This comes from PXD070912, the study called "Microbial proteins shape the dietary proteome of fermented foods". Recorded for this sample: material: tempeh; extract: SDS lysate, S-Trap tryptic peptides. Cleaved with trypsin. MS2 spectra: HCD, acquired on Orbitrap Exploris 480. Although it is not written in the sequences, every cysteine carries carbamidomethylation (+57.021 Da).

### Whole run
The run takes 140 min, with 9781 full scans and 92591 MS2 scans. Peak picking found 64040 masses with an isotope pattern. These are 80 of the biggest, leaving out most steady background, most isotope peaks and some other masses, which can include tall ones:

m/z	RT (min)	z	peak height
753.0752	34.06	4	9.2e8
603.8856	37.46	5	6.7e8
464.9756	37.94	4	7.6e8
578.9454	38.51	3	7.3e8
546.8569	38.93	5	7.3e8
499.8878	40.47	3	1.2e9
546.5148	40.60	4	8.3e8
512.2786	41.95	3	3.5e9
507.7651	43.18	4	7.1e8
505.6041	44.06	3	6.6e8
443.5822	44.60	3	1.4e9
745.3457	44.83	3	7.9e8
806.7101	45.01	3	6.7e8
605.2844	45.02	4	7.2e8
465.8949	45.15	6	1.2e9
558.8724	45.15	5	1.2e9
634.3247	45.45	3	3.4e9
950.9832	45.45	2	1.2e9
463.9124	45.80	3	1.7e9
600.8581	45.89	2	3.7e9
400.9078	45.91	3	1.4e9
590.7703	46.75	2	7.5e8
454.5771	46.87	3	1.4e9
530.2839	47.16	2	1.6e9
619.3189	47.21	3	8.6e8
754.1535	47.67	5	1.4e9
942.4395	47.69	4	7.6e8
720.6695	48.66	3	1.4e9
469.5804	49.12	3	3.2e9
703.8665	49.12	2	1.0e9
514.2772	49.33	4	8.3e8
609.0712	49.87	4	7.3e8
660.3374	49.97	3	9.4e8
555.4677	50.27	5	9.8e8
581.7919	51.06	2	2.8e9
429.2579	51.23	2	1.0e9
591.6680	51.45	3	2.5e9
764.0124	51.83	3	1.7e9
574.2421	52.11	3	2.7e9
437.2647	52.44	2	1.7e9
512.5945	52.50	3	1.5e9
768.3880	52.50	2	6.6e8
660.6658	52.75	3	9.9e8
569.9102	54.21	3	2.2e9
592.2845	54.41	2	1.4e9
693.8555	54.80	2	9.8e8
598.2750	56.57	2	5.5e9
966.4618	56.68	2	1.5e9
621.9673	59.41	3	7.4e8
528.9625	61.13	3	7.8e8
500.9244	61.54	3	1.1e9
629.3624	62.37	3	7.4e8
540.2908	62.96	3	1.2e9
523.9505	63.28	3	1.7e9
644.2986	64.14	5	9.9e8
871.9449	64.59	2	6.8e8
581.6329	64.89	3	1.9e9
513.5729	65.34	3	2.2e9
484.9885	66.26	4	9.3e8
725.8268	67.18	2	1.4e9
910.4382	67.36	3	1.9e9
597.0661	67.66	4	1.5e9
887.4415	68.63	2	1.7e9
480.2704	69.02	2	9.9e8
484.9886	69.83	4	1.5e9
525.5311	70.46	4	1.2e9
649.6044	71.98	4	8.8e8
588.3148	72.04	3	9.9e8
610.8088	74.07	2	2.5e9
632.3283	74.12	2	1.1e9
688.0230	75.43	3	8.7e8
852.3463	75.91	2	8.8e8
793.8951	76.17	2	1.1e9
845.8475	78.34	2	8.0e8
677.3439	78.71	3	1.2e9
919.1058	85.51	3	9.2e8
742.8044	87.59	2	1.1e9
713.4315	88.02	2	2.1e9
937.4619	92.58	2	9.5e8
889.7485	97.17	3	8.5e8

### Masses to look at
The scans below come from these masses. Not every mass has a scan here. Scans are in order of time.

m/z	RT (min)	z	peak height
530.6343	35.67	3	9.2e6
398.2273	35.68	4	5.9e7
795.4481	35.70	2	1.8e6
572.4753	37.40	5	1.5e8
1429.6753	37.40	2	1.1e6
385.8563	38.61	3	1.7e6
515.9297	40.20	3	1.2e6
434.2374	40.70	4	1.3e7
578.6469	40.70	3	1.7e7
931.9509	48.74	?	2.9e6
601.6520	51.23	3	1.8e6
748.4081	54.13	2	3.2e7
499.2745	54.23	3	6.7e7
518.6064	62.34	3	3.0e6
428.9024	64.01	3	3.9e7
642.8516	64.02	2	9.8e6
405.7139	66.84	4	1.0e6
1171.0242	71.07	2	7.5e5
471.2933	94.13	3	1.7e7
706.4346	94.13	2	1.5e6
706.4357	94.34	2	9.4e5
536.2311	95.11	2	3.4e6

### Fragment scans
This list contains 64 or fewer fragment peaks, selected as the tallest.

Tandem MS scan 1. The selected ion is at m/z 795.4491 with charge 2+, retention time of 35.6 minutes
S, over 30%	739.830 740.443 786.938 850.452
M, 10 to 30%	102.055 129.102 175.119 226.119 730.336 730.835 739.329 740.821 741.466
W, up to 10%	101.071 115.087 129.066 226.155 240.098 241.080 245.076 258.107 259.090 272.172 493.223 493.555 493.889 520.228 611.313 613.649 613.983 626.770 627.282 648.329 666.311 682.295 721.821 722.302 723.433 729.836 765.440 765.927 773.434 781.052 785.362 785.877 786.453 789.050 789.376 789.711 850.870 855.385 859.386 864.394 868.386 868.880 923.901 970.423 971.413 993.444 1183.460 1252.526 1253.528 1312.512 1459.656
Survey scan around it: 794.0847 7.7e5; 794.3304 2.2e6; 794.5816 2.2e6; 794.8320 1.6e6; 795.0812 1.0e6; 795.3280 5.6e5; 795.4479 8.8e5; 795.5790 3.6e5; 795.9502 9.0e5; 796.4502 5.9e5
Likeliest peptide: RGVAIKDPSTPHGVR
Probability correct: 60%
Other candidates: none of these, 40%
Assigned peaks: 175.119 -> y1, 740.443 -> b7, 786.453 -> parent-H2O++, 786.938 -> parent-NH3++, 850.452 -> y8

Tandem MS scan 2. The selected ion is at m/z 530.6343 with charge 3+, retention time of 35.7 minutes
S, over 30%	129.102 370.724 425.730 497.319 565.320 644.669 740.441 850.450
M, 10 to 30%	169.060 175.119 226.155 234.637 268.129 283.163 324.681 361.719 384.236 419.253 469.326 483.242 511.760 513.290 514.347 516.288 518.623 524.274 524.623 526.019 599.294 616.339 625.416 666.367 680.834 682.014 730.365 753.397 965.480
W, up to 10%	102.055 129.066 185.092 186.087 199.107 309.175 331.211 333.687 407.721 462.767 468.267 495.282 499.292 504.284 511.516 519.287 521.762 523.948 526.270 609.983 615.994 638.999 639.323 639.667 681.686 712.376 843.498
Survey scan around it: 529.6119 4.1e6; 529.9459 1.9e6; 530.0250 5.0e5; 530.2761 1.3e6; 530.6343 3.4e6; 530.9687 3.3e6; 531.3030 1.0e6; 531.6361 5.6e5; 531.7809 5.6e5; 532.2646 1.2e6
Likeliest peptide: RGVAIKDPSTPHGVR
Probability correct: 99%
Assigned peaks: 175.119 -> y1, 185.092 -> int. PS, 199.107 -> int. TP, 234.637 -> y4++, 283.163 -> y5++, 324.681 -> y6-H2O++, 331.211 -> y3, 333.687 -> y6++, 361.719 -> b7-H2O++, 370.724 -> b7++, 384.236 -> b4, 419.253 -> b8++, 425.730 -> y8++, 462.767 -> b9++, 468.267 -> y4, 469.326 -> a5, 483.242 -> y9++, 497.319 -> b5, 504.284 -> b10-H2O++, 513.290 -> b10++, 565.320 -> y5, 625.416 -> b6, 666.367 -> y6, 740.441 -> b7, 753.397 -> y7, 850.450 -> y8, 965.480 -> y9

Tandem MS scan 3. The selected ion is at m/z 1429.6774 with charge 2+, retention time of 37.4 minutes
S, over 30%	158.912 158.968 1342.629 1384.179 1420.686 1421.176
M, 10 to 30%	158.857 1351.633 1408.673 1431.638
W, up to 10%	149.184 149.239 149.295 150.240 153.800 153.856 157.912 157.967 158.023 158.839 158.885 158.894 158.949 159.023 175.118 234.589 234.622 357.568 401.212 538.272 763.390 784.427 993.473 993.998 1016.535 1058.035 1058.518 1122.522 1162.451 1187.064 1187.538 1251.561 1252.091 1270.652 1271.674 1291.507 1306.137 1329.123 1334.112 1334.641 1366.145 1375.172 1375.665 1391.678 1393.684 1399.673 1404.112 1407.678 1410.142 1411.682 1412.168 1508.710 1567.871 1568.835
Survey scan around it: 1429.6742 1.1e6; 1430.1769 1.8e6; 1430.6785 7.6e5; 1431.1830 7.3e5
Likeliest peptide: KVEEEEECEEGQIPRPRPQHPER
Probability correct: 99%
Assigned peaks: 175.118 -> y1, 401.212 -> y3, 538.272 -> y4, 763.390 -> y6, 784.427 -> y13++, 993.473 -> y16++, 1016.535 -> y8, 1122.522 -> y18++, 1162.451 -> b9, 1187.064 -> y19++, 1251.561 -> y20++, 1291.507 -> b10, 1334.112 -> b22-NH3++, 1342.629 -> b22++, 1420.686 -> parent-H2O++, 1421.176 -> parent-NH3++, 1567.871 -> y13

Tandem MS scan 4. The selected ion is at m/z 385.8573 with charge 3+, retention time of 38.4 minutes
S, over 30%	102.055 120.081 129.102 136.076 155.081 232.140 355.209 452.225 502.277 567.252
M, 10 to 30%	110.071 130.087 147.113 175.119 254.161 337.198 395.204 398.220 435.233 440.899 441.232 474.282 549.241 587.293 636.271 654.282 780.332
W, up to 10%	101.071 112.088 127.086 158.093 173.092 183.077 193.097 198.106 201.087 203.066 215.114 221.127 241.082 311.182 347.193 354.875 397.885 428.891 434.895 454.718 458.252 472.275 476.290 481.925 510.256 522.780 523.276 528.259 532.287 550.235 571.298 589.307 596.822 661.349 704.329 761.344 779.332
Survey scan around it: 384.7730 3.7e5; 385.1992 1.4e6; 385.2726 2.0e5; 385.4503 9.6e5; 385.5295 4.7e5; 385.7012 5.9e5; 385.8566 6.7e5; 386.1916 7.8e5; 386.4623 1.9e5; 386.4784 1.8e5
Likeliest peptide: RPTFSN[Deamidated]GYGR
Probability correct: 99%
Assigned peaks: 112.088 -> immonium R-NH3, 120.081 -> immonium F, 136.076 -> immonium Y, 158.093 -> y1-NH3, 175.119 -> y1, 198.106 -> y3++, 203.066 -> int. SN[Deamidated], 215.114 -> y2-NH3, 232.140 -> y2, 254.161 -> b2, 337.198 -> b3-H2O, 355.209 -> b3, 395.204 -> y3, 452.225 -> y4, 474.282 -> a4, 502.277 -> b4, 567.252 -> y5, 571.298 -> b5-H2O, 589.307 -> b5, 636.271 -> y6-H2O, 654.282 -> y6, 704.329 -> b6

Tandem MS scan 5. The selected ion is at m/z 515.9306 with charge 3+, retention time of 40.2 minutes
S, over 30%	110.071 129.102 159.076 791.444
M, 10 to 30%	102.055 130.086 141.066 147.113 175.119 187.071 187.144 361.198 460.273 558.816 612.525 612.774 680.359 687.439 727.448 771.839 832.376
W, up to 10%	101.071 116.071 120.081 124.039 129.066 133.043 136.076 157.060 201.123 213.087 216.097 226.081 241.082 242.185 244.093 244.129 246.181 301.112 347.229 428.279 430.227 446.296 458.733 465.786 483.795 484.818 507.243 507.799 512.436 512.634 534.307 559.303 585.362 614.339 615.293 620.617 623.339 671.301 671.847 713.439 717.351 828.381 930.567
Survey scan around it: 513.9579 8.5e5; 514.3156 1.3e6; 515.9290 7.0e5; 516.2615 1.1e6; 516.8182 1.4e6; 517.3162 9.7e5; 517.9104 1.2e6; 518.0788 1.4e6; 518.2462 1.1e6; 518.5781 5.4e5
Likeliest peptide: GENEGEDKGAIVTVK
Probability correct: 99%
Assigned peaks: 102.055 -> immonium E, 129.102 -> y1-H2O, 130.086 -> y1-NH3, 147.113 -> y1, 159.076 -> a2, 187.071 -> b2, 246.181 -> y2, 301.112 -> b3, 347.229 -> y3, 446.296 -> y4, 465.786 -> y9++, 558.816 -> y11++, 623.339 -> y12++, 671.847 -> y13-NH3++, 680.359 -> y13++, 687.439 -> y7, 930.567 -> y9

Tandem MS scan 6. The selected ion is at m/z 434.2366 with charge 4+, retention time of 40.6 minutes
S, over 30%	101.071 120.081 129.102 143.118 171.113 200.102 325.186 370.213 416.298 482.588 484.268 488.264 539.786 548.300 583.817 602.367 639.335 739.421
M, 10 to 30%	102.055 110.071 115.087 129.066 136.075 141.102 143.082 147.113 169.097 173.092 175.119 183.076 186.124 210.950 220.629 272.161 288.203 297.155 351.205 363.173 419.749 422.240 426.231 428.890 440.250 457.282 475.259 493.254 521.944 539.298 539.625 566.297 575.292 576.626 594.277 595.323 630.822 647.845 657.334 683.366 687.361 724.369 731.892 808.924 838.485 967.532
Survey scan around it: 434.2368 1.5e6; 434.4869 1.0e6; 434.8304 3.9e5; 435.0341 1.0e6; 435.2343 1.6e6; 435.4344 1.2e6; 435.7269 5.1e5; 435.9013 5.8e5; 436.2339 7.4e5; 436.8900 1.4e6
Likeliest peptide: VATPAQAQEVHADLRK
Probability correct: 99%
Assigned peaks: 101.071 -> immonium Q, 102.055 -> immonium E, 110.071 -> immonium H, 129.102 -> y1-H2O, 141.102 -> int. PA-CO, 143.118 -> a2, 147.113 -> y1, 169.097 -> int. PA, 171.113 -> b2, 173.092 -> int. AT, 200.102 -> int. AQ, 272.161 -> b3, 297.155 -> int. PAQ, 351.205 -> b4-H2O, 370.213 -> y6++, 416.298 -> y3, 419.749 -> y7++, 422.240 -> b5-H2O, 440.250 -> b5, 475.259 -> y8-H2O++, 484.268 -> y8++, 488.264 -> y13+++, 521.944 -> y14+++, 539.298 -> y9-H2O++, 539.786 -> y9-NH3++, 548.300 -> y9++, 583.817 -> y10++, 602.367 -> y5, 647.845 -> y11++, 683.366 -> y12++, 731.892 -> y13++, 739.421 -> y6, 808.924 -> y15-H2O++, 838.485 -> y7, 967.532 -> y8

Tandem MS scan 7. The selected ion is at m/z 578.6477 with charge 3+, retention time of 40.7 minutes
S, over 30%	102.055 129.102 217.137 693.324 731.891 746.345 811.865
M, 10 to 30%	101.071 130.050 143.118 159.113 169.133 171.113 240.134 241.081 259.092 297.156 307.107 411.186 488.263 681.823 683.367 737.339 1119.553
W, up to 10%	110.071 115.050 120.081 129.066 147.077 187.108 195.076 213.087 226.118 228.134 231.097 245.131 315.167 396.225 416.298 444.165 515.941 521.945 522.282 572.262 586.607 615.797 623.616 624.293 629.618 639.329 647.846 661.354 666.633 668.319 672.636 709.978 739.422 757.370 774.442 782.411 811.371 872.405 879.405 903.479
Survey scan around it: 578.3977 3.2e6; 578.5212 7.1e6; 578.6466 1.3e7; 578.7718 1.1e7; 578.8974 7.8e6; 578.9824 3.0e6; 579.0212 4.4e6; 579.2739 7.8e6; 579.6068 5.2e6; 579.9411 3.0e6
Same neutral mass as scan 6, in a different charge state and at about the same time. Recurring here: scan 6's b2, y3, y6, y11++, y12++, y13++, y13+++ and y14+++.
Likeliest peptide: VATPAQAQEVHADLRK
Probability correct: 90%
Assigned peaks: 101.071 -> immonium Q, 102.055 -> immonium E, 110.071 -> immonium H, 129.102 -> y1-H2O, 143.118 -> a2, 171.113 -> b2, 416.298 -> y3, 488.263 -> y13+++, 521.945 -> y14+++, 522.282 -> y14+++ iso1, 639.329 -> y11-NH3++, 647.846 -> y11++, 683.367 -> y12++, 731.891 -> y13++, 739.422 -> y6, 782.411 -> y14++

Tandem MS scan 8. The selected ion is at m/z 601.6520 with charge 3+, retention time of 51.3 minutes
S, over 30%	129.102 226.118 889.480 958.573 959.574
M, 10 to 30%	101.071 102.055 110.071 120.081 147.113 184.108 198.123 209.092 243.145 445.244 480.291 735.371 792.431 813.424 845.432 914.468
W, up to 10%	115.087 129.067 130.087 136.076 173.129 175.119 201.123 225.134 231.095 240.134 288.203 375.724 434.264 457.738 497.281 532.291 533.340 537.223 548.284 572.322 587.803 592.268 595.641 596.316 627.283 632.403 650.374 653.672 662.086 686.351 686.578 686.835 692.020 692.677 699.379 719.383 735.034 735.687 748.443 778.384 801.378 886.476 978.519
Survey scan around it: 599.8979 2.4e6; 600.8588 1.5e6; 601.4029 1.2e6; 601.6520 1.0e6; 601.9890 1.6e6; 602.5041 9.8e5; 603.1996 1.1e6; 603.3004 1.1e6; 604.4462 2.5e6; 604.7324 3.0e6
Likeliest peptide: ISNRLDNTPCVVVTSK
Probability correct: 99%
Assigned peaks: 129.102 -> y1-H2O, 130.087 -> y1-NH3, 147.113 -> y1, 173.129 -> a2, 201.123 -> b2, 434.264 -> y4, 445.244 -> y8++, 457.738 -> b8++, 632.403 -> y6, 699.379 -> b6, 792.431 -> y7, 813.424 -> b7, 845.432 -> y15++, 886.476 -> a8, 889.480 -> y8, 914.468 -> b8

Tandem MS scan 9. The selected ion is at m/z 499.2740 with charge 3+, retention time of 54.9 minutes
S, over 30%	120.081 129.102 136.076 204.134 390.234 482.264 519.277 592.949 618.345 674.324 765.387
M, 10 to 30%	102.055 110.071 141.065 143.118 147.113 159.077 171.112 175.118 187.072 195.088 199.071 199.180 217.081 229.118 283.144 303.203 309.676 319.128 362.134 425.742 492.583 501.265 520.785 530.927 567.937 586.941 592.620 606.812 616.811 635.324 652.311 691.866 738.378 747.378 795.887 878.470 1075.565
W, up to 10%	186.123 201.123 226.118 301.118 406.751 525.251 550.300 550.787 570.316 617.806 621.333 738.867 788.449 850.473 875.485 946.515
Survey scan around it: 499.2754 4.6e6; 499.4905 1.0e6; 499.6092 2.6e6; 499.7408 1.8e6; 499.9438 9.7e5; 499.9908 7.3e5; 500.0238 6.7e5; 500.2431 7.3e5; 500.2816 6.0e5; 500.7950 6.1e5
Likeliest peptide: ILGHEASGIVESVGK
Probability correct: 99%
Assigned peaks: 102.055 -> immonium E, 110.071 -> immonium H, 129.102 -> y1-H2O, 147.113 -> y1, 186.123 -> y2-H2O, 199.180 -> a2, 204.134 -> y2, 303.203 -> y3, 309.676 -> y6++, 390.234 -> y4, 501.265 -> y5-H2O, 519.277 -> y5, 550.300 -> b5, 606.812 -> y12++, 618.345 -> y6, 621.333 -> b6, 635.324 -> y13++, 691.866 -> y14++, 747.378 -> b8-H2O, 765.387 -> b8, 788.449 -> y8, 850.473 -> a9, 875.485 -> y9, 878.470 -> b9, 946.515 -> y10, 1075.565 -> y11

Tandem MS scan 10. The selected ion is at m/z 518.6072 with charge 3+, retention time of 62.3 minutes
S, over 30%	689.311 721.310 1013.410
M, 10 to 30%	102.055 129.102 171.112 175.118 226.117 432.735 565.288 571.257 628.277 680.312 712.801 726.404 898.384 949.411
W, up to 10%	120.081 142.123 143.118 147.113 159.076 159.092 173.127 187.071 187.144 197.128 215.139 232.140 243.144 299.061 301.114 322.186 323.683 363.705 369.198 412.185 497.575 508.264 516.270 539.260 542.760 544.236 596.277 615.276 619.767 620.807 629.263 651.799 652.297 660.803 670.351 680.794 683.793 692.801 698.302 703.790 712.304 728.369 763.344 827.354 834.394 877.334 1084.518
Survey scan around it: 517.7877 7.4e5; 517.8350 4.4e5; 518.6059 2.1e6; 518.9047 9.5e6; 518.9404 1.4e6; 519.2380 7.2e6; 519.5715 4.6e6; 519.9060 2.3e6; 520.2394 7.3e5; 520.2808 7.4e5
Likeliest peptide: LTVGVDNEPIFHGR
Probability correct: 90%
Assigned peaks: 102.055 -> immonium E, 120.081 -> immonium F, 175.118 -> y1, 187.144 -> a2, 197.128 -> b2-H2O, 215.139 -> b2, 232.140 -> y2, 363.705 -> y6++, 369.198 -> y3, 516.270 -> y4, 542.760 -> y9++, 620.807 -> y11++, 726.404 -> y6, 1084.518 -> y9

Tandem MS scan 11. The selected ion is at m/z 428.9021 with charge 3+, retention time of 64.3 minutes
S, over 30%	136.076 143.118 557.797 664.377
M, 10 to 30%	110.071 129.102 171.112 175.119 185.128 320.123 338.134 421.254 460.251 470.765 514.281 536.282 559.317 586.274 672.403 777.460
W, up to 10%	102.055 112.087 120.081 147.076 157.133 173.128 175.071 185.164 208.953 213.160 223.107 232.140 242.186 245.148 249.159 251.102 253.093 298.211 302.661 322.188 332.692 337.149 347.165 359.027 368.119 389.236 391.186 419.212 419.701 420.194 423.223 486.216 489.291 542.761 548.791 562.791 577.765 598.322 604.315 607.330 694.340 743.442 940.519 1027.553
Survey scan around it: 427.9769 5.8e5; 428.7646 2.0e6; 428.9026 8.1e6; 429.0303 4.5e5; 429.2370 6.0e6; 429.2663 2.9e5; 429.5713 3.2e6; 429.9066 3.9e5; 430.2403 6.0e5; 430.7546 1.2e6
Likeliest peptide: AVSSYIKDVFR
Probability correct: 99%
Assigned peaks: 112.087 -> immonium R-NH3, 120.081 -> immonium F, 136.076 -> immonium Y, 143.118 -> a2, 147.076 -> int. SS-CO, 171.112 -> b2, 175.071 -> int. SS, 175.119 -> y1, 223.107 -> int. SY-CO, 242.186 -> int. IK, 251.102 -> int. SY, 320.123 -> int. SSY-H2O, 322.188 -> y2, 332.692 -> y5++, 338.134 -> int. SSY, 389.236 -> y6++, 421.254 -> y3, 423.223 -> parent-NH3+++, 470.765 -> y7++, 514.281 -> y8++, 536.282 -> y4, 548.791 -> y9-H2O++, 557.797 -> y9++, 598.322 -> y10-H2O++, 607.330 -> y10++, 664.377 -> y5, 777.460 -> y6, 940.519 -> y7, 1027.553 -> y8

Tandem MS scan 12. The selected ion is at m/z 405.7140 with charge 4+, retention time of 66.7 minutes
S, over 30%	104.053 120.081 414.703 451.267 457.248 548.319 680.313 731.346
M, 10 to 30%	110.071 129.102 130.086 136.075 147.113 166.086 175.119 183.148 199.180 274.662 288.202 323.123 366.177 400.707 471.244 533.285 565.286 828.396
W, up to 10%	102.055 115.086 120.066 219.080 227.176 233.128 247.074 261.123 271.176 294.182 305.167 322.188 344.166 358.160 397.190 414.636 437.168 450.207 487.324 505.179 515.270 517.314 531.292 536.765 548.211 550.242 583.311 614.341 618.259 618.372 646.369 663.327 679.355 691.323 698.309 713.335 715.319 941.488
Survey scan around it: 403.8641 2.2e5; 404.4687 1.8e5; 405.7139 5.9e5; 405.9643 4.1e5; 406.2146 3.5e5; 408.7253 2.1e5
Likeliest peptide: LLDHHDPIMPYLR
Probability correct: 99%
Assigned peaks: 104.053 -> immonium M, 110.071 -> immonium H, 136.075 -> immonium Y, 175.119 -> y1, 199.180 -> a2, 227.176 -> b2, 233.128 -> int. PY-CO, 261.123 -> int. PY, 271.176 -> y2-NH3, 274.662 -> y4++, 288.202 -> y2, 366.177 -> b6++, 414.703 -> b7++, 451.267 -> y3, 471.244 -> b8++, 505.179 -> int. DHHD, 531.292 -> y4-NH3, 536.765 -> b9++, 548.319 -> y4, 679.355 -> y5, 713.335 -> b6-H2O, 731.346 -> b6, 828.396 -> b7, 941.488 -> b8

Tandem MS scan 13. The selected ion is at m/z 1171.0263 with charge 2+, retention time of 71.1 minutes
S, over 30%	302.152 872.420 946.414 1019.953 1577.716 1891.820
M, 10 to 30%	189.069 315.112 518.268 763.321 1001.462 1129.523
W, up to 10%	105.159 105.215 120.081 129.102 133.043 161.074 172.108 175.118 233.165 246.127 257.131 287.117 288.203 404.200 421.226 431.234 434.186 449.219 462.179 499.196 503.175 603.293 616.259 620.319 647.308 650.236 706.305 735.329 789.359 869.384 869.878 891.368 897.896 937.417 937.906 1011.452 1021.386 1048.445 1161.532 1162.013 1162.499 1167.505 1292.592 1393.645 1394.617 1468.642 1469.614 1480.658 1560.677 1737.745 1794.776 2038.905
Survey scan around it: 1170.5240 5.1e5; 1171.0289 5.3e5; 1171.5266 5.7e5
Likeliest peptide: [Acetyl]-M[Oxidation]IFPGCPSTYQEPQESQQR
Probability correct: 90%
Assigned peaks: 120.081 -> immonium F, 133.043 -> immonium C(cam), 175.118 -> y1, 315.112 -> int. PGC, 431.234 -> y3, 462.179 -> int. FPGC, 499.196 -> int. PGCPS, 518.268 -> y4, 647.308 -> y5, 706.305 -> int. PSTYQE, 789.359 -> y13++, 869.384 -> y14++, 869.878 -> y14++ iso1, 872.420 -> y7, 897.896 -> y15++, 937.417 -> y16-H2O++, 937.906 -> y16-NH3++, 946.414 -> y16++, 1001.462 -> y8, 1011.452 -> y17-NH3++, 1019.953 -> y17++, 1129.523 -> y9, 1162.013 -> parent-H2O++, 1162.499 -> parent-NH3++, 1292.592 -> y10, 1393.645 -> y11, 1469.614 -> b12, 1480.658 -> y12, 1560.677 -> y13-NH3, 1577.716 -> y13, 1737.745 -> y14, 1794.776 -> y15, 1891.820 -> y16, 2038.905 -> y17

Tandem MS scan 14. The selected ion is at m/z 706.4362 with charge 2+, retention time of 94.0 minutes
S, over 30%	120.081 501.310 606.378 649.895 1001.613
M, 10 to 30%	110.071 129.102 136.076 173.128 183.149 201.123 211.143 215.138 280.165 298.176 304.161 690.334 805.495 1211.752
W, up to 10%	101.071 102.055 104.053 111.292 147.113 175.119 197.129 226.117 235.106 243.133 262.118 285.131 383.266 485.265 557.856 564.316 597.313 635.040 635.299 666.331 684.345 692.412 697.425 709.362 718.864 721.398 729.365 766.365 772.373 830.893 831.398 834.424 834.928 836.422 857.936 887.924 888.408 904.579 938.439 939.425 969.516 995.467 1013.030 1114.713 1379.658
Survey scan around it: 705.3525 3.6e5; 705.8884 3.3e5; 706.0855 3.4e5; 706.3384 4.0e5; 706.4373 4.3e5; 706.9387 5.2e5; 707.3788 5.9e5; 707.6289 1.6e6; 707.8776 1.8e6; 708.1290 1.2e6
Likeliest peptide: ISPLPVLKEIFR
Probability correct: 90%
Other candidates: ISPIPVLKEIFR, 5%
I/L variants: identical fragment masses.
Assigned peaks under the best match: 102.055 -> immonium E, 120.081 -> immonium F, 173.128 -> a2, 175.119 -> y1, 183.149 -> int. PL-CO, 197.129 -> int. PV, 201.123 -> b2, 211.143 -> int. PL, 215.138 -> int. EI-CO, 243.133 -> int. EI, 280.165 -> b3-H2O, 298.176 -> b3, 501.310 -> y8++, 557.856 -> y9++, 564.316 -> y4, 606.378 -> y10++, 649.895 -> y11++, 692.412 -> y5, 697.425 -> parent-H2O++, 805.495 -> y6, 1001.613 -> y8, 1114.713 -> y9, 1211.752 -> y10

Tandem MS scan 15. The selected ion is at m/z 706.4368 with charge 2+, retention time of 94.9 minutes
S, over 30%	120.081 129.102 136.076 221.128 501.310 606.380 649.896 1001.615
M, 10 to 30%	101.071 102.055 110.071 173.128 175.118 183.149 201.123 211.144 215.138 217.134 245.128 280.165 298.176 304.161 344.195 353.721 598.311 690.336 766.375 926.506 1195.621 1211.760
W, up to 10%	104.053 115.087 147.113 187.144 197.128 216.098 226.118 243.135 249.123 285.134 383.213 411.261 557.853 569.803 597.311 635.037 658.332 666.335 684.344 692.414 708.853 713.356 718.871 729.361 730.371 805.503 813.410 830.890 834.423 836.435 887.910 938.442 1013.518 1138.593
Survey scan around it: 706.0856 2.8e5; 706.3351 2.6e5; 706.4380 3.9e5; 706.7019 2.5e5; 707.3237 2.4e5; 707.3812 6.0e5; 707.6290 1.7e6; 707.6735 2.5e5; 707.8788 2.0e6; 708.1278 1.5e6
The same precursor as scan 14. The peaks in common include scan 14's y1, y5, y8, y8++, y9++, y10, y10++ and y11++.
Likeliest peptide: ISPLPVLKEIFR
Probability correct: 90%
Other candidates: ISPIPVLKEIFR, 5%
I/L variants: identical fragment masses.
Assigned peaks under the best match: 102.055 -> immonium E, 120.081 -> immonium F, 173.128 -> a2, 175.118 -> y1, 183.149 -> int. PL-CO, 197.128 -> int. PV, 201.123 -> b2, 211.144 -> int. PL, 215.138 -> int. EI-CO, 243.135 -> int. EI, 280.165 -> b3-H2O, 298.176 -> b3, 411.261 -> b4, 501.310 -> y8++, 557.853 -> y9++, 606.380 -> y10++, 649.896 -> y11++, 692.414 -> y5, 1001.615 -> y8, 1211.760 -> y10

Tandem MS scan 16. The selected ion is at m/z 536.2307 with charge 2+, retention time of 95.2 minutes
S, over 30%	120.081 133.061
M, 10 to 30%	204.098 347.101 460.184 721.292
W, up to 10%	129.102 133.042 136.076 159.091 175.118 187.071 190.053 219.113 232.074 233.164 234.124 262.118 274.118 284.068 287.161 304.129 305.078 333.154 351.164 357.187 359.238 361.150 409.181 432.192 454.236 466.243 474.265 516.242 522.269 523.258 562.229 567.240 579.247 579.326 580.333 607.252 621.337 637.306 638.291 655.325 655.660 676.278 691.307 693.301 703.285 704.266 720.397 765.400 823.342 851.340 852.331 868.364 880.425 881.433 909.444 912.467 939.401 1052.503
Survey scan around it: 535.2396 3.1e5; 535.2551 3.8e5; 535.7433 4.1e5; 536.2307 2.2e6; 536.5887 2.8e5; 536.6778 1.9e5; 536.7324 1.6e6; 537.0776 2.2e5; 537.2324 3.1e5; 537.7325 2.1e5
Likeliest peptide: CADLFNFAN
Probability correct: 99%
Assigned peaks: 120.081 -> immonium F, 133.042 -> a1, 133.061 -> y1, 187.071 -> y2-NH3, 204.098 -> y2, 219.113 -> int. FA, 232.074 -> b2, 234.124 -> int. FN-CO, 262.118 -> int. FN, 333.154 -> y3-H2O, 347.101 -> b3, 351.164 -> y3, 432.192 -> a4, 460.184 -> b4, 522.269 -> int. LFNF, 607.252 -> b5, 693.301 -> a6, 703.285 -> b6-H2O, 704.266 -> b6-NH3, 721.292 -> b6, 851.340 -> b7-NH3, 868.364 -> b7, 939.401 -> b8

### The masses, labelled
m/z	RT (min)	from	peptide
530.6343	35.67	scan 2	RGVAIKDPSTPHGVR
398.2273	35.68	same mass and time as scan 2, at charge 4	RGVAIKDPSTPHGVR
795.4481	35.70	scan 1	RGVAIKDPSTPHGVR (uncertain)
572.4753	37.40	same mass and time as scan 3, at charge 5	KVEEEEECEEGQIPRPRPQHPER
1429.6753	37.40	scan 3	KVEEEEECEEGQIPRPRPQHPER
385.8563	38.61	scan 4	RPTFSN[Deamidated]GYGR
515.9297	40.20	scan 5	GENEGEDKGAIVTVK
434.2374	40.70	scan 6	VATPAQAQEVHADLRK
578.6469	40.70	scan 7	VATPAQAQEVHADLRK
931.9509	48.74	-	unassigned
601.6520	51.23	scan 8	ISNRLDNTPCVVVTSK
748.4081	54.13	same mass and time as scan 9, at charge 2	ILGHEASGIVESVGK
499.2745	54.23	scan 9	ILGHEASGIVESVGK
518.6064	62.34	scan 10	LTVGVDNEPIFHGR
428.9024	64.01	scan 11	AVSSYIKDVFR
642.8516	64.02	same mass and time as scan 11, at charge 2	AVSSYIKDVFR
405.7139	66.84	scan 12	LLDHHDPIMPYLR
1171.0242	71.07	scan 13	[Acetyl]-M[Oxidation]IFPGCPSTYQEPQESQQR
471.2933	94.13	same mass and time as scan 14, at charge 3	ISPLPVLKEIFR
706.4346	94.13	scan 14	ISPLPVLKEIFR
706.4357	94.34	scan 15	ISPLPVLKEIFR
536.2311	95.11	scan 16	CADLFNFAN